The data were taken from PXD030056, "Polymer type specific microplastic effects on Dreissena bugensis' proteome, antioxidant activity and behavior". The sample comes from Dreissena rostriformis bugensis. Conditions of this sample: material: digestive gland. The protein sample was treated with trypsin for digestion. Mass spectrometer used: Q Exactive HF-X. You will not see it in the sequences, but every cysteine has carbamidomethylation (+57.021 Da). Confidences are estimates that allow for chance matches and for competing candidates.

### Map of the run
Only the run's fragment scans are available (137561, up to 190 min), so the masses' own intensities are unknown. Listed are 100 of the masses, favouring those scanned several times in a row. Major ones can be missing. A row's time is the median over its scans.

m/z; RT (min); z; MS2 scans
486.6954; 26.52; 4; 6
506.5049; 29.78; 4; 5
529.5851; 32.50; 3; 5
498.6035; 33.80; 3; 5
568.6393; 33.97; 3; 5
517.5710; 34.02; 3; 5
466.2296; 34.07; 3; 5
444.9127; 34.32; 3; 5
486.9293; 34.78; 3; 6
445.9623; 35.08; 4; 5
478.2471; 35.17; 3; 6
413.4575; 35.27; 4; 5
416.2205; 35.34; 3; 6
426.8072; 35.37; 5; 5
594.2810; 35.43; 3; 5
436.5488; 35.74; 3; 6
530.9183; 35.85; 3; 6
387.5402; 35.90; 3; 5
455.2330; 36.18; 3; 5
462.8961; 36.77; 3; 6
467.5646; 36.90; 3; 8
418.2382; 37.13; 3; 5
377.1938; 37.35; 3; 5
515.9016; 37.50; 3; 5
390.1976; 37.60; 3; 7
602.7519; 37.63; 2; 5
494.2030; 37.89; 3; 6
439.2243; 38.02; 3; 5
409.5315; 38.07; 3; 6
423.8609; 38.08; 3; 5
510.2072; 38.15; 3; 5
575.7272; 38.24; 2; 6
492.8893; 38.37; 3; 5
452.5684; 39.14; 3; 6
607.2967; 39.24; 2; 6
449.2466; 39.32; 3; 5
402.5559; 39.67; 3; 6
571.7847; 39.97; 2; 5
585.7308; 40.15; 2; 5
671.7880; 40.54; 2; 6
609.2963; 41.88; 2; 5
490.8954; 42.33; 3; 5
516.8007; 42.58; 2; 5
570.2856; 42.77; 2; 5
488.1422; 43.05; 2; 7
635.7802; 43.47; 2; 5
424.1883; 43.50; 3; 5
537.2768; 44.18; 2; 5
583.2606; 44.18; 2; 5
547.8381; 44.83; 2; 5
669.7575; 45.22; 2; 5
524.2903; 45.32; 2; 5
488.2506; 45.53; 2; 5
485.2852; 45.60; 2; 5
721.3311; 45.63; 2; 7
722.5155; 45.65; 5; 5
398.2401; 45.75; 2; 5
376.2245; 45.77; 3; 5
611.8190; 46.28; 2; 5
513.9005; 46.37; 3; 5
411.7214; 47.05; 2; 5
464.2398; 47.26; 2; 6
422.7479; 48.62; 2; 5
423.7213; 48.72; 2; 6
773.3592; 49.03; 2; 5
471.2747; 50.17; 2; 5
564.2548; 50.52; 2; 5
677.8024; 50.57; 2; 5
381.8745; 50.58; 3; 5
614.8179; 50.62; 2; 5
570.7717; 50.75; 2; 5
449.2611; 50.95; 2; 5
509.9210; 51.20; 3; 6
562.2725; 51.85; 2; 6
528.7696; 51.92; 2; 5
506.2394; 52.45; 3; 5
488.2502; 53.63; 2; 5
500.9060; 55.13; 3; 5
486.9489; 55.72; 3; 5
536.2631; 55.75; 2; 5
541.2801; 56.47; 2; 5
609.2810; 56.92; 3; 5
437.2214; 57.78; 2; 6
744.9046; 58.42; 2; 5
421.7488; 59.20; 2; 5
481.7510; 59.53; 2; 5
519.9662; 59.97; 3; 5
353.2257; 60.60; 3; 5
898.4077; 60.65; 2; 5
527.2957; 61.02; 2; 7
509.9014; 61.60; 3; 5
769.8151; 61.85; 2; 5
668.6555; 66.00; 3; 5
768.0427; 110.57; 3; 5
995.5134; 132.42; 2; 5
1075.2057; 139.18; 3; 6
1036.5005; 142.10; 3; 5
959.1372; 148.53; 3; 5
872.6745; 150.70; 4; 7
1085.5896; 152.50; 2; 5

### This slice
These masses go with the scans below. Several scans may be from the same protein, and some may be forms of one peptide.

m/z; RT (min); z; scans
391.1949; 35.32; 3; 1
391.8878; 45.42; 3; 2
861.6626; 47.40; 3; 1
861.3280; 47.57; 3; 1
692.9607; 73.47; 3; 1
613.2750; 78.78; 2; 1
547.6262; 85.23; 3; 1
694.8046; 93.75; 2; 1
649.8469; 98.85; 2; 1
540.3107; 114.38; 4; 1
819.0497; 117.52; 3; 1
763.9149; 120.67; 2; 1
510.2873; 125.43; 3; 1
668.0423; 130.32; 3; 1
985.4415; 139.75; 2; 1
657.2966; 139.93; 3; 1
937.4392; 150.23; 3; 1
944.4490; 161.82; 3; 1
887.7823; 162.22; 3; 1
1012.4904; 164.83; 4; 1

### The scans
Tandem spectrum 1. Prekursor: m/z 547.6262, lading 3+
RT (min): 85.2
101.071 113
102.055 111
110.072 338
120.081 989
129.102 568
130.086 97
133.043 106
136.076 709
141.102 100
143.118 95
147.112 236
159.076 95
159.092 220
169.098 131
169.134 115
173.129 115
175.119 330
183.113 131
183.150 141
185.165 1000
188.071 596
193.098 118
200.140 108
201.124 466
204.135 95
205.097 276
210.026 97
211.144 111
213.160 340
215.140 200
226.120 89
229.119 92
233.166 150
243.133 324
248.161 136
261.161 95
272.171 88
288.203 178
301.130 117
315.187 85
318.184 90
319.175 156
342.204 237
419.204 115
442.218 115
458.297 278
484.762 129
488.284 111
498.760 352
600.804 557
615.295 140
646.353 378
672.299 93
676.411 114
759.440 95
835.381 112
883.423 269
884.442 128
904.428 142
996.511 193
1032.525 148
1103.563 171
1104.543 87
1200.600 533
Matched peaks:
- 205.097: y1
- 318.184: y2
- 904.428: y7
- 1032.525: y8
- 1103.563: y9
- 1200.600: y10
- 600.804: y10++
- 213.160: b2
- 342.204: b3
- 185.165: a2
- 102.055: E immonium
- 159.092: W immonium
Interpretation: VIEVPAKDREGELW (high, 99%)
From: Selenide, water dikinase (DPMN_121294, A0A9D4GMZ0, Dreissena polymorpha)

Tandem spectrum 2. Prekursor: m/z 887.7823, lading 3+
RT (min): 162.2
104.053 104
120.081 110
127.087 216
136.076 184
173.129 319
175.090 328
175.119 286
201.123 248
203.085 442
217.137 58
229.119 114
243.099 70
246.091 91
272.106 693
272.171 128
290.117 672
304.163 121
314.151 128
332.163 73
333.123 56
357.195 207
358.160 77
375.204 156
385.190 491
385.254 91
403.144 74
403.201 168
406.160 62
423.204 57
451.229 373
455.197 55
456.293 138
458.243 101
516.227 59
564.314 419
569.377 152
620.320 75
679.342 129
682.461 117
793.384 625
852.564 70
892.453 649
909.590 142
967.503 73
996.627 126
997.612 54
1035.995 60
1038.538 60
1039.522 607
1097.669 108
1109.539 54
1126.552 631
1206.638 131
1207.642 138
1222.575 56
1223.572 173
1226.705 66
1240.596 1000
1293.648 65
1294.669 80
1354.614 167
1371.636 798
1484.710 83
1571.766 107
Matched peaks:
- 175.119: y1
- 272.171: y2
- 385.254: y3
- 456.293: y4
- 569.377: y5
- 682.461: y6
- 852.564: y8
- 909.590: y9
- 996.627: y10
- 1097.669: y11
- 1226.705: y12
- 403.144: b4
- 1206.638: y24-H2O++
- 104.053: M immonium
- 120.081: F immonium
Interpretation: ACGNMFGLLQGQSAETSGGLLIALPR (fairly high, 90%)
From: Selenide, water dikinase (DPMN_121294, A0A9D4GMZ0, Dreissena polymorpha)
Likely also present: AMSIMNSFVNDIFER, charge 2, m/z 887.42; its peaks: b2 203.085, b3 290.117, y2 304.163, b4 403.201, y3 451.229, y4 564.314, y5 679.342, y6 793.384, y7 892.453, y8 1039.522, y9 1126.552, y10 1240.596, y11 1371.636, y12 1484.710

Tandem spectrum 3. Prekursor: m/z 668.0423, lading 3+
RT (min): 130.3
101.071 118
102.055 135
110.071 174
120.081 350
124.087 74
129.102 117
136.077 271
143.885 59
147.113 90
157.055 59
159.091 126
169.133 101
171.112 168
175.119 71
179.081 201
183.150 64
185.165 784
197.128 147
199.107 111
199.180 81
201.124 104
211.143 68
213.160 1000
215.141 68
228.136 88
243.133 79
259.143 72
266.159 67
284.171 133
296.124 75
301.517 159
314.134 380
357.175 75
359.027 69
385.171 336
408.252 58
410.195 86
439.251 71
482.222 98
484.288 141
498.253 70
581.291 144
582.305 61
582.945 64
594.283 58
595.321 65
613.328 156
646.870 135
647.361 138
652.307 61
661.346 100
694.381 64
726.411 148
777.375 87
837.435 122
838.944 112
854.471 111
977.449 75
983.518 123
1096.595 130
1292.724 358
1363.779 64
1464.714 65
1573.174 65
Matched peaks:
- 147.113: y1
- 284.171: y2
- 484.288: y4
- 613.328: y5
- 726.411: y6
- 854.471: y7
- 983.518: y8
- 1096.595: y9
- 1292.724: y11
- 646.870: y11++
- 1363.779: y12
- 838.944: y15++
- 213.160: b2
- 129.102: y1-H2O
- 266.159: y2-H2O
- 595.321: y5-H2O
- 837.435: y7-NH3
- 185.165: a2
- 169.133: internal PV-CO
- 171.112: internal PT-CO
- 183.150: internal IP-CO
- 197.128: internal PV
- 199.107: internal PT
- 201.124: internal SL
- 211.143: internal IP
- 215.141: internal LE-CO
- 243.133: internal LE
- 296.124: internal PTD-H2O
- 314.134: internal PTD
- 385.171: internal PTDA
- 439.251: internal PVLE
- 482.222: internal PTDAP
- 581.291: internal PTDAPV
- 101.071: Q immonium
- 102.055: E immonium
- 110.071: H immonium
Interpretation: IVIPTDAPVLEQIESLHK (high, 99%)
From: Beta-ureidopropionase (DPMN_001585, A0A9D4RQZ1, Dreissena polymorpha)

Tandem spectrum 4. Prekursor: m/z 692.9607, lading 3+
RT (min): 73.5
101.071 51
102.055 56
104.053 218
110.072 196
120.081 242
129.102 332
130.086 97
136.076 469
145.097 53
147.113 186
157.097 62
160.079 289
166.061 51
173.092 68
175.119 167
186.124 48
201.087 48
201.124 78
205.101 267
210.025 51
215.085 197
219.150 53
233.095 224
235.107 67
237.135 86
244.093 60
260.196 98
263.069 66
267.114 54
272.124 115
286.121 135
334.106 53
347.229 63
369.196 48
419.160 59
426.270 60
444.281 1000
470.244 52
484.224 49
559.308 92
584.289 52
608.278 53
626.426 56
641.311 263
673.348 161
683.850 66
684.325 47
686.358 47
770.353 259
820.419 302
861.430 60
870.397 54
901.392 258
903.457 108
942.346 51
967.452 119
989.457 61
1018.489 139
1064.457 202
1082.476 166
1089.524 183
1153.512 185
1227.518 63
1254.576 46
Matched peaks:
- 175.119: y1
- 369.196: y3
- 470.244: y4
- 584.289: y5
- 641.311: y6
- 770.353: y7
- 901.392: y8
- 1064.457: y9
- 1227.518: y10
- 157.097: b2
- 272.124: b3
- 129.102: a2
- 102.055: E immonium
- 104.053: M immonium
- 110.072: H immonium
- 120.081: F immonium
- 136.076: Y immonium
Interpretation: VGDFNESTYYMEGNTGHR (high, 99%)
From: Beta-ureidopropionase (DPMN_001585, A0A9D4RQZ1, Dreissena polymorpha)

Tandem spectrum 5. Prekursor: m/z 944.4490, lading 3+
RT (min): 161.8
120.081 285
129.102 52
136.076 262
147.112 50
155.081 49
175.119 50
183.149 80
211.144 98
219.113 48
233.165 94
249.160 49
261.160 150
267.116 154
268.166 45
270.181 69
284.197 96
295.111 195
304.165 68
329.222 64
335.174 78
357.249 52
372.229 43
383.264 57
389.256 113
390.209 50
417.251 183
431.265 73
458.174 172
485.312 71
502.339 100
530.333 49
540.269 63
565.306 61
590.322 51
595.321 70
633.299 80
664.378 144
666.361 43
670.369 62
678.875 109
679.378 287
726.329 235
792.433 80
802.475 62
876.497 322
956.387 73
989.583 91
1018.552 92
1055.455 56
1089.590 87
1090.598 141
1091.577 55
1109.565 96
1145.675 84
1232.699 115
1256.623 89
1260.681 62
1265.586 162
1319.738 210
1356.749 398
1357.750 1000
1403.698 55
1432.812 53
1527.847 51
Matched peaks:
- 147.112: y1
- 335.174: y3
- 726.329: y6
- 956.387: y8
- 1055.455: y9
- 1265.586: y11
- 633.299: y11++
- 565.306: b6
- 664.378: b7
- 792.433: b8
- 1109.565: b11
- 1256.623: b12
- 1403.698: b13
- 129.102: y1-H2O
- 540.269: internal PLVDD
- 120.081: F immonium
- 136.076: Y immonium
Interpretation: HGGLSLVQTTDFFYPLVDDPYMMGK (high, 99%)
From: Selenide, water dikinase (DPMN_121294, A0A9D4GMZ0, Dreissena polymorpha)

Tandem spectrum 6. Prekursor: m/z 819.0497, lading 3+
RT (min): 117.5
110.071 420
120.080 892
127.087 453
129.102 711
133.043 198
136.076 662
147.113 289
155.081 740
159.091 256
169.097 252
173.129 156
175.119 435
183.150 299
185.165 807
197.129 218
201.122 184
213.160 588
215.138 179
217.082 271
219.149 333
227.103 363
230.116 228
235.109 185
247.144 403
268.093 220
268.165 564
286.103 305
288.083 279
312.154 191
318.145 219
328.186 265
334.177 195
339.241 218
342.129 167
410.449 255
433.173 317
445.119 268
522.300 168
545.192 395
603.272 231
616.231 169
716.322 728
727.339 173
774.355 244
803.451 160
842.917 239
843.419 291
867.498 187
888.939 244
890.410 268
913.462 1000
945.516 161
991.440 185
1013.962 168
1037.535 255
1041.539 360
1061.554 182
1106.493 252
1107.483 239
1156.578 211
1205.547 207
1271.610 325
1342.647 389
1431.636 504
Matched peaks:
- 147.113: y1
- 727.339: y5
- 890.410: y6
- 991.440: y7
- 1106.493: y8
- 1205.547: y9
- 603.272: y9++
- 1013.962: y16++
- 213.160: b2
- 328.186: b3
- 129.102: y1-H2O
- 185.165: a2
- 312.154: internal PDV
- 120.080: F immonium
- 133.043: C(cam) immonium
- 136.076: Y immonium
Interpretation: VLDTSFLFDPDVDTYKECYK (fairly high, 90%)
From: Sulfurtransferase (DPMN_095023, A0A9D4L763, Dreissena polymorpha)

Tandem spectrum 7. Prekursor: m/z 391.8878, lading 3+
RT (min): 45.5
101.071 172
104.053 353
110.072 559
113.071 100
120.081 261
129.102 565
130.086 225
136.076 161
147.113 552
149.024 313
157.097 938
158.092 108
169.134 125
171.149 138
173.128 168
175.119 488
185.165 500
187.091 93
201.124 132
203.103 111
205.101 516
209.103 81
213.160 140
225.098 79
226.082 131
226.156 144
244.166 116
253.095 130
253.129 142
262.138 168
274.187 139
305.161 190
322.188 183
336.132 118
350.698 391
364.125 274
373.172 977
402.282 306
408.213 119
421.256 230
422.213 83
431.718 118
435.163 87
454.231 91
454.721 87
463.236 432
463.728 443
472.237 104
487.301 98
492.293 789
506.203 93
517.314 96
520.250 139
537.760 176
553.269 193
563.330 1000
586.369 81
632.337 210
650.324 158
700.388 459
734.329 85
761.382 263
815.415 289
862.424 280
Matched peaks:
- 147.113: y1
- 402.282: y3
- 517.314: y4
- 632.337: y5
- 761.382: y6
- 862.424: y7
- 431.718: y7++
- 213.160: b2
- 129.102: y1-H2O
- 130.086: y1-NH3
- 185.165: a2
Interpretation: LVVTEDDVRK (high, 99%)
From: Selenide, water dikinase (DPMN_121294, A0A9D4GMZ0, Dreissena polymorpha)

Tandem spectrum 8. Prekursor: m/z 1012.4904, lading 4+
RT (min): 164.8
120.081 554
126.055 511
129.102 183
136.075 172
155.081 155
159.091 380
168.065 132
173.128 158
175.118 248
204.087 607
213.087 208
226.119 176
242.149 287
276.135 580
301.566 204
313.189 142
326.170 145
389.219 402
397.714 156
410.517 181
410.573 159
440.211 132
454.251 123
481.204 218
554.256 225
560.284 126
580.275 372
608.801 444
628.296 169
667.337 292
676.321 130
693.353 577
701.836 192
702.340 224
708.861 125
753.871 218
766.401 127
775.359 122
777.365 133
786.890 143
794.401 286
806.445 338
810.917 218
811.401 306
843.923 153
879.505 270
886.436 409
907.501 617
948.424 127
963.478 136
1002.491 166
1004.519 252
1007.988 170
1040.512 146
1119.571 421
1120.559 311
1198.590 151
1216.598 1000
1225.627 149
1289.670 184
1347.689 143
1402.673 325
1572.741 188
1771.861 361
Matched peaks:
- 175.118: y1
- 554.256: y4
- 667.337: y5
- 766.401: y6
- 1004.519: y8
- 1216.598: y10
- 608.801: y10++
- 1402.673: y11
- 701.836: y11++
- 786.890: y13++
- 794.401: b7
- 397.714: b7++
- 907.501: b8
- 454.251: b8++
- 1119.571: b10
- 560.284: b10++
- 753.871: b13++
- 1198.590: b31+++
- 886.436: y7-NH3
- 963.478: y16-NH3++
- 879.505: a8
- 1007.988: precursor-NH3++++
- 213.087: internal PD
- 326.170: internal LPD
- 440.211: internal NLPD
- 120.081: F immonium
- 136.075: Y immonium
- 159.091: W immonium
- 702.340: y11++ 13C
Interpretation: TPERPVNLPDINCFTDYAQELGIWPDTHVITYDR via the M+1 peak (medium, 75%); else TPERPVNLPDIN(deam)CFTDYAQELGIWPDTHVITYDR (very low, 10%); else TPERPVNLPDINCFTDYAQ(deam)ELGIWPDTHVITYDR (very low, 5%)
The 1 Da shift has two readings: isotope or deamidation.
From: Sulfurtransferase (DPMN_095023, A0A9D4L763, Dreissena polymorpha)

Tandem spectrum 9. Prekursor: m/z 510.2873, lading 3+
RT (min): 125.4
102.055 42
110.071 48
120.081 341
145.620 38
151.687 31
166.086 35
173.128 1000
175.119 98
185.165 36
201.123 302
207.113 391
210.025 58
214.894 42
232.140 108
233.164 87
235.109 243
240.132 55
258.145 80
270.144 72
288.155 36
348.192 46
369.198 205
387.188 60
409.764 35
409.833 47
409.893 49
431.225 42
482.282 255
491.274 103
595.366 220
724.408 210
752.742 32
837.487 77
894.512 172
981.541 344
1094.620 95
Matched peaks:
- 175.119: y1
- 232.140: y2
- 369.198: y3
- 482.282: y4
- 595.366: y5
- 724.408: y6
- 837.487: y7
- 894.512: y8
- 981.541: y9
- 491.274: y9++
- 1094.620: y10
- 201.123: b2
- 288.155: b3
- 270.144: b3-H2O
- 173.128: a2
- 207.113: internal SF-CO
- 235.109: internal SF
- 240.132: internal LSG-H2O
- 258.145: internal LSG
- 348.192: internal LSF
- 387.188: internal SGLE
- 102.055: E immonium
- 110.071: H immonium
- 120.081: F immonium
Interpretation: SLSFLSGLEIIHGR (high, 99%)
From: receptor protein-tyrosine kinase (DPMN_172033, A0A9D4E1J2, Dreissena polymorpha)

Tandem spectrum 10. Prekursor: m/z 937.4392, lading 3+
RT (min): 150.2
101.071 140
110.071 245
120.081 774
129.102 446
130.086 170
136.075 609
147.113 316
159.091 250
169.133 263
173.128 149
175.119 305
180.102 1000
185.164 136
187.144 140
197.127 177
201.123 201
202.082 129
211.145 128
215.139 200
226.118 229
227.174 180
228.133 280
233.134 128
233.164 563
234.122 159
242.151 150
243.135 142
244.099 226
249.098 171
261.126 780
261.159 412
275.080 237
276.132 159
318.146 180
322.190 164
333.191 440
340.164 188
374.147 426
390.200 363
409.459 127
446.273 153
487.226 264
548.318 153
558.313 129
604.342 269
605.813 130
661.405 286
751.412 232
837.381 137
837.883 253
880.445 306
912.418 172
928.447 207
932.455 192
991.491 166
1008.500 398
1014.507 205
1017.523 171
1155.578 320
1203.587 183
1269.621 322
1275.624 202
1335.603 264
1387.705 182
Matched peaks:
- 147.113: y1
- 333.191: y2
- 446.273: y3
- 604.342: y5
- 751.412: y6
- 880.445: y7
- 1155.578: y9
- 1269.621: y10
- 261.126: b2
- 129.102: y1-H2O
- 130.086: y1-NH3
- 991.491: y8-NH3
- 197.127: b2-CH4SO
- 233.134: a2
- 318.146: internal M(ox)IG
- 101.071: Q immonium
- 120.081: F immonium
- 159.091: W immonium
Interpretation: LM(ox)IGM(ox)FDKDNSGSINFQEFSALWK (fairly high, 90%)
From: Programmed cell death protein 6 (DPMN_173092, A0A9D4E4F4, Dreissena polymorpha)

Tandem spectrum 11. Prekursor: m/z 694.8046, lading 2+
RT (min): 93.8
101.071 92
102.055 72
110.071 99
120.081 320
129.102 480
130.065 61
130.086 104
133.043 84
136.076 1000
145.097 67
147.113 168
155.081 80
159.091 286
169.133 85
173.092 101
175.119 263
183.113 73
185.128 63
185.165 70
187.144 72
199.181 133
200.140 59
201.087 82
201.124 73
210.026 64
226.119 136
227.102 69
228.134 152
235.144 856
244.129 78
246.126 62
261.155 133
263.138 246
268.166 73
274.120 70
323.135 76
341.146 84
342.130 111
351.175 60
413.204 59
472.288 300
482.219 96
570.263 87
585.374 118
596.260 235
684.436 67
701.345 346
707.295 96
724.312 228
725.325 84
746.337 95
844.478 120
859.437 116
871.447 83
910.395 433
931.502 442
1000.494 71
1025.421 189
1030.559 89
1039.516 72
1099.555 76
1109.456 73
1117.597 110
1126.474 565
Matched peaks:
- 175.119: y1
- 482.219: y3
- 596.260: y4
- 724.312: y5
- 910.395: y6
- 1025.421: y7
- 1126.474: y8
- 263.138: b2
- 707.295: y5-NH3
- 1109.456: y8-NH3
- 235.144: a2
- 183.113: internal VT-H2O
- 201.124: internal VT
- 101.071: Q immonium
- 120.081: F immonium
- 133.043: C(cam) immonium
- 136.076: Y immonium
- 159.091: W immonium
Interpretation: YVTDWQNCFR (high, 99%)
From: Programmed cell death protein 6 (DPMN_173092, A0A9D4E4F4, Dreissena polymorpha)

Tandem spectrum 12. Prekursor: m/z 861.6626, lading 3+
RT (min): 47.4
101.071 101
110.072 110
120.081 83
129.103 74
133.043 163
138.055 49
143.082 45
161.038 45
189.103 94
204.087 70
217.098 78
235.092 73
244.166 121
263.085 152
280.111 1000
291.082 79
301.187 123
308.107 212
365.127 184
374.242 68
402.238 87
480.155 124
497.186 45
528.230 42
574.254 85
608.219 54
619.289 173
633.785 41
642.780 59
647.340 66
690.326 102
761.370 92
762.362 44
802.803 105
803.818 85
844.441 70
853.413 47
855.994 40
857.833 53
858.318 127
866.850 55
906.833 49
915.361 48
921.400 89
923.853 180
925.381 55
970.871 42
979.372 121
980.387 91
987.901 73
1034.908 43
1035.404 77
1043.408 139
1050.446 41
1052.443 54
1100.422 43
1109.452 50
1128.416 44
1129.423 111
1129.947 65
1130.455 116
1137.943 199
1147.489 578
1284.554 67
Matched peaks:
- 244.166: y2
- 301.187: y3
- 402.238: y4
- 619.289: y6
- 690.326: y7
- 761.370: y8
- 921.400: y9
- 1050.446: y10
- 1147.489: y11
- 574.254: y11++
- 1284.554: y12
- 642.780: y12++
- 802.803: y14++
- 866.850: y15++
- 923.853: y16++
- 987.901: y17++
- 1109.452: y19++
- 1137.943: y20++
- 308.107: b2
- 365.127: b3
- 480.155: b4
- 608.219: b5
- 129.103: y1-H2O
- 1130.455: y11-NH3
- 857.833: y15-H2O++
- 858.318: y15-NH3++
- 915.361: y16-NH3++
- 979.372: y17-NH3++
- 1043.408: y18-NH3++
- 1100.422: y19-H2O++
- 1129.423: y20-NH3++
- 133.043: a1
- 280.111: a2
- 143.082: internal AA
- 101.071: Q immonium
- 110.072: H immonium
- 120.081: F immonium
Interpretation: CFGDQQNQCCHPECAAGCTGPK via the M+1 peak (high, 99%)
From: receptor protein-tyrosine kinase (DPMN_172033, A0A9D4E1J2, Dreissena polymorpha)

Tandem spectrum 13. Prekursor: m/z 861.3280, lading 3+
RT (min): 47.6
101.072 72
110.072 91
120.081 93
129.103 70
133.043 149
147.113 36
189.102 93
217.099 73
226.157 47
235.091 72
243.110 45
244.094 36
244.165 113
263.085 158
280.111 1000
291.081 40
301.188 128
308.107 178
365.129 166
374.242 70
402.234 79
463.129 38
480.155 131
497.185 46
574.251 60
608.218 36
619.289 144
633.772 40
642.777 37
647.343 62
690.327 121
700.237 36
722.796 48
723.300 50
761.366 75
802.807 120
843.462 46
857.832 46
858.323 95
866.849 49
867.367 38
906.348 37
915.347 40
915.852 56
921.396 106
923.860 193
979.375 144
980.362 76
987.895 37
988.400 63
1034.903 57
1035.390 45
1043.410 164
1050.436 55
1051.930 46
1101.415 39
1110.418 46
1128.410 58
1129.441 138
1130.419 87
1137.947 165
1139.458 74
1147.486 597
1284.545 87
Matched peaks:
- 147.113: y1
- 244.165: y2
- 301.188: y3
- 402.234: y4
- 619.289: y6
- 690.327: y7
- 761.366: y8
- 921.396: y9
- 1050.436: y10
- 1147.486: y11
- 574.251: y11++
- 1284.545: y12
- 642.777: y12++
- 722.796: y13++
- 802.807: y14++
- 866.849: y15++
- 923.860: y16++
- 987.895: y17++
- 1051.930: y18++
- 1137.947: y20++
- 308.107: b2
- 365.129: b3
- 480.155: b4
- 608.218: b5
- 129.103: y1-H2O
- 226.157: y2-H2O
- 633.772: y12-H2O++
- 857.832: y15-H2O++
- 858.323: y15-NH3++
- 915.347: y16-NH3++
- 979.375: y17-NH3++
- 1043.410: y18-NH3++
- 1129.441: y20-NH3++
- 133.043: a1
- 280.111: a2
- 243.110: internal QN
- 244.094: internal DQ
- 101.072: Q immonium
- 110.072: H immonium
- 120.081: F immonium
- 723.300: y13++ 13C
- 915.852: y16-NH3++ 13C
- 988.400: y17++ 13C
Interpretation: CFGDQQNQCCHPECAAGCTGPK (high, 99%)
From: receptor protein-tyrosine kinase (DPMN_172033, A0A9D4E1J2, Dreissena polymorpha)

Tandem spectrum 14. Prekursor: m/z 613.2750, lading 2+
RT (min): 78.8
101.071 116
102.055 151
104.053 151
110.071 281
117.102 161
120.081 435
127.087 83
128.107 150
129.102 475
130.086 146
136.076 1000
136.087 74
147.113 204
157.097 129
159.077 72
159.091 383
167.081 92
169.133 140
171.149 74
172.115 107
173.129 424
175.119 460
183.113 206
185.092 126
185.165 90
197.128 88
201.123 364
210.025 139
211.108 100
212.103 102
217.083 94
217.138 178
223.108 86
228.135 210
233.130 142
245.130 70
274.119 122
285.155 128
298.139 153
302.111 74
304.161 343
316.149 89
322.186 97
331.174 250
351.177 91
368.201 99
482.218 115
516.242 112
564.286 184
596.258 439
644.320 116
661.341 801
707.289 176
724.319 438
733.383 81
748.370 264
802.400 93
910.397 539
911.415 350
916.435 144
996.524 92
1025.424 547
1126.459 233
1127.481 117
Relative to scan 11, the neutral mass is about 163.06 Da lighter. Shared peaks include scan 11's y1, y3, y4, y5, y6 and y7.
Matched peaks:
- 175.119: y1
- 322.186: y2
- 482.218: y3
- 596.258: y4
- 724.319: y5
- 910.397: y6
- 1025.424: y7
- 201.123: b2
- 316.149: b3
- 707.289: y5-NH3
- 183.113: b2-H2O
- 298.139: b3-H2O
- 173.129: a2
- 101.071: Q immonium
- 120.081: F immonium
- 159.091: W immonium
Interpretation: VTDWQNCFR (high, 99%)
From: Programmed cell death protein 6 (DPMN_173092, A0A9D4E4F4, Dreissena polymorpha)

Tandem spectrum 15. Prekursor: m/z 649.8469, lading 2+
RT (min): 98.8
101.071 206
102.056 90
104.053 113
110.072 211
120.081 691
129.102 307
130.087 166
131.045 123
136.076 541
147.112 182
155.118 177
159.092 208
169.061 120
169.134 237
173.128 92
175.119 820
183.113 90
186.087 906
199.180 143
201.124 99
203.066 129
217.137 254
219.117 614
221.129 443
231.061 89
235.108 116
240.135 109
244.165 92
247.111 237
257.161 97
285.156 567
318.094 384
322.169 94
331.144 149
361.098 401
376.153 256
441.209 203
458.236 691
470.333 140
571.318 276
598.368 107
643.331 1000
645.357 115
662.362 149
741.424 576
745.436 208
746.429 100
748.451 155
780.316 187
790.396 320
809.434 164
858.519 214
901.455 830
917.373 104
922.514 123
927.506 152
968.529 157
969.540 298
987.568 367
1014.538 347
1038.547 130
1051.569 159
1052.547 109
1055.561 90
Matched peaks:
- 175.119: y1
- 458.236: y4
- 571.318: y5
- 741.424: y7
- 901.455: y8
- 1014.538: y9
- 186.087: b2
- 285.156: b3
- 441.209: y4-NH3
- 169.061: b2-NH3
- 257.161: a3
- 331.144: internal LCG
Interpretation: ANVLCGLIPADR (high, 99%)
From: Transcription elongation factor (DPMN_137584, A0A9D4JHT2, Dreissena polymorpha)

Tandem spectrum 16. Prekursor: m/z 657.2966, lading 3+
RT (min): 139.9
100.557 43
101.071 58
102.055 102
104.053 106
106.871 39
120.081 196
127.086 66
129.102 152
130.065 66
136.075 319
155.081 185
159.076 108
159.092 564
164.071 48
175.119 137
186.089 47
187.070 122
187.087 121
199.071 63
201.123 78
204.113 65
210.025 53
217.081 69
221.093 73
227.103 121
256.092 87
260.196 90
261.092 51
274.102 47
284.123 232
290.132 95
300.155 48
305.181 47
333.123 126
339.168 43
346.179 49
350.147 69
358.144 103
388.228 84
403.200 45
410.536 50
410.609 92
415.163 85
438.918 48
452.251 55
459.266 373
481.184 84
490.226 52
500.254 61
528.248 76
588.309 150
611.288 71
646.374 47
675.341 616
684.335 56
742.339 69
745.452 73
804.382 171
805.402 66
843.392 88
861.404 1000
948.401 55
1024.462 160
Matched peaks:
- 175.119: y1
- 388.228: y3
- 459.266: y4
- 588.309: y5
- 675.341: y6
- 804.382: y7
- 861.404: y8
- 155.081: b2
- 284.123: b3
- 415.163: b4
- 528.248: b5
- 843.392: y8-H2O
- 611.288: b6-H2O
- 127.086: a2
- 500.254: a5
- 159.076: internal GE-CO
- 186.089: internal AN
- 187.070: internal GE
- 199.071: internal ES-H2O
- 217.081: internal ES
- 227.103: internal PE
- 256.092: internal GES-H2O
- 261.092: internal EM
- 274.102: internal GES
- 346.179: internal MLT
- 358.144: internal PEM
- 102.055: E immonium
- 104.053: M immonium
- 120.081: F immonium
- 159.092: W immonium
Interpretation: GPEMLTM(ox)WFGESEANVR (high, 99%)
From: ATPase AAA-type core domain-containing protein (DPMN_084470, A0A9D3YDV8, Dreissena polymorpha)

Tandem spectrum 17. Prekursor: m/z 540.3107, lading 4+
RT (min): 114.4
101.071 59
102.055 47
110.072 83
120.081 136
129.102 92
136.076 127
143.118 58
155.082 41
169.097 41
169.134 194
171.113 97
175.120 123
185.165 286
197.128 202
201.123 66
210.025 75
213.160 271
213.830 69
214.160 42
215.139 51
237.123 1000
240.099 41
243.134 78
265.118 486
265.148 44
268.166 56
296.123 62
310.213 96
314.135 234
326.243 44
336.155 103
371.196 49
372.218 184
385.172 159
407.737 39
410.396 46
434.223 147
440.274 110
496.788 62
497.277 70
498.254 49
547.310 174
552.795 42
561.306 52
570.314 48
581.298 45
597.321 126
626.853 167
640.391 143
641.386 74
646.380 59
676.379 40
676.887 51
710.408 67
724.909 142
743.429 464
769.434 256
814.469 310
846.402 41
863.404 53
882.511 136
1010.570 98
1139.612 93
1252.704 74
Relative to scan 3, the neutral mass is about 156.11 Da heavier. Shared peaks include that scan's b2. Shifted by that mass: that scan's y2 to 440.274 (y3 here), y4 to 640.391 (y5 here), y5 to 769.434 (y6 here), y6 to 882.511 (y7 here), y7 to 1010.570 (y8 here).
Matched peaks:
- 175.120: y1
- 440.274: y3
- 640.391: y5
- 769.434: y6
- 882.511: y7
- 1010.570: y8
- 1139.612: y9
- 570.314: y9++
- 1252.704: y10
- 626.853: y10++
- 676.379: y11++
- 724.909: y12++
- 213.160: b2
- 326.243: b3
- 710.408: b7
- 496.788: y8-H2O++
- 497.277: y8-NH3++
- 561.306: y9-H2O++
- 185.165: a2
- 268.166: internal APV
- 296.123: internal PTD-H2O
- 310.213: internal VIP
- 314.135: internal PTD
- 385.172: internal PTDA
- 101.071: Q immonium
- 102.055: E immonium
- 110.072: H immonium
- 676.887: y11++ 13C
Interpretation: IVIPTDAPVLEQIESLHKR (high, 99%)
From: Beta-ureidopropionase (DPMN_001585, A0A9D4RQZ1, Dreissena polymorpha)

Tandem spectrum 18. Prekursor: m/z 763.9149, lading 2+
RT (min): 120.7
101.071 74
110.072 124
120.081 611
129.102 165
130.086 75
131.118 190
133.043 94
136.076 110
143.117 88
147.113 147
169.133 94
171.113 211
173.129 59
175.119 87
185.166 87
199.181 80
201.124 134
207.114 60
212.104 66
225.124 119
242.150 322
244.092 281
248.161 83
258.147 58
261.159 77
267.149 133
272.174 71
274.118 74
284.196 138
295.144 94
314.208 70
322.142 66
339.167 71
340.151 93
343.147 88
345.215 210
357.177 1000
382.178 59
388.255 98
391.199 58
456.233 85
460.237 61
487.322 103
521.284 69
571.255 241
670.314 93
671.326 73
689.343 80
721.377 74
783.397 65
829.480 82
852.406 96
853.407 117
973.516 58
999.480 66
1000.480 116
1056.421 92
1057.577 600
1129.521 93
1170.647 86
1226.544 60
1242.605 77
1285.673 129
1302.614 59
Matched peaks:
- 147.113: y1
- 388.255: y3
- 487.322: y4
- 829.480: y7
- 1057.577: y9
- 1170.647: y10
- 1285.673: y11
- 242.150: b2
- 357.177: b3
- 129.102: y1-H2O
- 130.086: y1-NH3
- 258.147: y2-NH3
- 225.124: b2-NH3
- 339.167: b3-H2O
- 340.151: b3-NH3
- 571.255: internal PMNLD
- 101.071: Q immonium
Interpretation: LQDLPMNLDVLQK (high, 99%)
From: Transcription elongation factor (DPMN_137584, A0A9D4JHT2, Dreissena polymorpha)

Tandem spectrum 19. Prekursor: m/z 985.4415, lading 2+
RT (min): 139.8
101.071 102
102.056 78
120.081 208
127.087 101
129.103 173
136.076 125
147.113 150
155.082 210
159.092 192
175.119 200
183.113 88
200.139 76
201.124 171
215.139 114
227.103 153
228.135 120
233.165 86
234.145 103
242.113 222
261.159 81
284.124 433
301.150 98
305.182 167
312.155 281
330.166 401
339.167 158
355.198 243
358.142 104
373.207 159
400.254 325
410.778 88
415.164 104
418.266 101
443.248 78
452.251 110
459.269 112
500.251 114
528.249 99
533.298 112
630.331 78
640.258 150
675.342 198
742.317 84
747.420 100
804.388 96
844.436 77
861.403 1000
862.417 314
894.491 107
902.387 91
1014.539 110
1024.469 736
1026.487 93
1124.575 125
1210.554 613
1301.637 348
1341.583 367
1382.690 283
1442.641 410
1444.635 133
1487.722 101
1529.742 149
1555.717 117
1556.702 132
Same neutral mass as scan 16, at another charge and at about the same time. A modification may sit on another residue here, which would move the fragments between the two sites. Shared peaks include scan 16's b3, b4, b5, y1, y4, y6, y7 and y8.
Matched peaks:
- 175.119: y1
- 459.269: y4
- 675.342: y6
- 804.388: y7
- 861.403: y8
- 1210.554: y10
- 1341.583: y11
- 1442.641: y12
- 1555.717: y13
- 155.082: b2
- 284.124: b3
- 415.164: b4
- 528.249: b5
- 742.317: b7-H2O
- 127.087: a2
- 500.251: a5
- 358.142: internal PEM
- 102.056: E immonium
- 120.081: F immonium
- 159.092: W immonium
Interpretation: GPEMLTMW(ox)FGESEANVR (medium, 75%); else GPEMLTM(ox)WFGESEANVR (very low, 20%)
The peaks do not settle the modification site.
From: ATPase AAA-type core domain-containing protein (DPMN_084470, A0A9D3YDV8, Dreissena polymorpha)

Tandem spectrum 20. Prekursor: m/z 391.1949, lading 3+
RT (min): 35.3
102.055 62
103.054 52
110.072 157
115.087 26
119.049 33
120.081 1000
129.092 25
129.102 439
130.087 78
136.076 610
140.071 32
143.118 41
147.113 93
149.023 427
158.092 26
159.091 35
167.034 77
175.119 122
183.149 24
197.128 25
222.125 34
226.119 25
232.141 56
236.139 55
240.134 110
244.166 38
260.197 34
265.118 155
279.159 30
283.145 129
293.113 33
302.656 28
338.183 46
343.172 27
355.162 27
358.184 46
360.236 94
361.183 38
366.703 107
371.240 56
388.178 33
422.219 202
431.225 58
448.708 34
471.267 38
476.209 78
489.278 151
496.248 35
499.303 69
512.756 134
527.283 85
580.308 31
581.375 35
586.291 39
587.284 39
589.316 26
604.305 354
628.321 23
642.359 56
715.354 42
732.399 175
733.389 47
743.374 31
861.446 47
Matched peaks: none made
Interpretation: no reliable match

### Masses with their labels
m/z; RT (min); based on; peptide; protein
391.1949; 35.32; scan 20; unlabelled; -
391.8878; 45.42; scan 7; LVVTEDDVRK; Selenide, water dikinase (A0A9D4GMZ0)
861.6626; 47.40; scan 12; CFGDQQNQCCHPECAAGCTGPK via the M+1 peak; receptor protein-tyrosine kinase (A0A9D4E1J2)
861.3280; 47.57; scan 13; CFGDQQNQCCHPECAAGCTGPK; receptor protein-tyrosine kinase (A0A9D4E1J2)
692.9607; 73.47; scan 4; VGDFNESTYYMEGNTGHR; Beta-ureidopropionase (A0A9D4RQZ1)
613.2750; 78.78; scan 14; VTDWQNCFR; Programmed cell death protein 6 (A0A9D4E4F4)
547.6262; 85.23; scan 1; VIEVPAKDREGELW; Selenide, water dikinase (A0A9D4GMZ0)
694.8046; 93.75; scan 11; YVTDWQNCFR; Programmed cell death protein 6 (A0A9D4E4F4)
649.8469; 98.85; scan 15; ANVLCGLIPADR; Transcription elongation factor (A0A9D4JHT2)
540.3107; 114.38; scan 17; IVIPTDAPVLEQIESLHKR; Beta-ureidopropionase (A0A9D4RQZ1)
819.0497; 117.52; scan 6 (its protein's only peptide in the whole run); VLDTSFLFDPDVDTYKECYK; Sulfurtransferase (A0A9D4L763) (rests on one peptide)
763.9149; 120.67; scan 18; LQDLPMNLDVLQK; Transcription elongation factor (A0A9D4JHT2)
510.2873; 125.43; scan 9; SLSFLSGLEIIHGR; receptor protein-tyrosine kinase (A0A9D4E1J2)
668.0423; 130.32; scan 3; IVIPTDAPVLEQIESLHK; Beta-ureidopropionase (A0A9D4RQZ1)
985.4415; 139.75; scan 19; GPEMLTMW(ox)FGESEANVR (site uncertain); ATPase AAA-type core domain-containing protein (A0A9D3YDV8)
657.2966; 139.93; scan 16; GPEMLTM(ox)WFGESEANVR; ATPase AAA-type core domain-containing protein (A0A9D3YDV8)
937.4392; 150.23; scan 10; LM(ox)IGM(ox)FDKDNSGSINFQEFSALWK; Programmed cell death protein 6 (A0A9D4E4F4)
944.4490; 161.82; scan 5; HGGLSLVQTTDFFYPLVDDPYMMGK; Selenide, water dikinase (A0A9D4GMZ0)
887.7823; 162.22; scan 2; ACGNMFGLLQGQSAETSGGLLIALPR; Selenide, water dikinase (A0A9D4GMZ0)
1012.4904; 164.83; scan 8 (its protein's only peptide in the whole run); TPERPVNLPDINCFTDYAQELGIWPDTHVITYDR via the M+1 peak (uncertain); Sulfurtransferase (A0A9D4L763) (rests on one peptide)

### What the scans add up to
- Scans 1, 2, 5 and 7: 4 peptides of Selenide, water dikinase (DPMN_121294, A0A9D4GMZ0, Dreissena polymorpha). These scans cover residues 10-34, 159-168, 238-263 and 302-315 of its 315 residues.
- Scans 3, 4 and 17: 3 peptides of Beta-ureidopropionase (DPMN_001585, A0A9D4RQZ1, Dreissena polymorpha). These scans cover residues 80-98 and 201-218 of its 384 residues.
- Scans 6 and 8: 2 peptides of Sulfurtransferase (DPMN_095023, A0A9D4L763, Dreissena polymorpha). These scans cover residues 33-52 and 71-104 of its 291 residues.
- Scans 9, 12 and 13: 2 peptides of receptor protein-tyrosine kinase (DPMN_172033, A0A9D4E1J2, Dreissena polymorpha). These scans cover residues 276-297 and 459-472 of its 819 residues.
- Scans 10, 11 and 14: 3 peptides of Programmed cell death protein 6 (DPMN_173092, A0A9D4E4F4, Dreissena polymorpha). These scans cover residues 66-99 of its 191 residues.
- Scans 15 and 18: 2 peptides of Transcription elongation factor (DPMN_137584, A0A9D4JHT2, Dreissena polymorpha). These scans cover residues 35-47 and 198-209 of its 291 residues.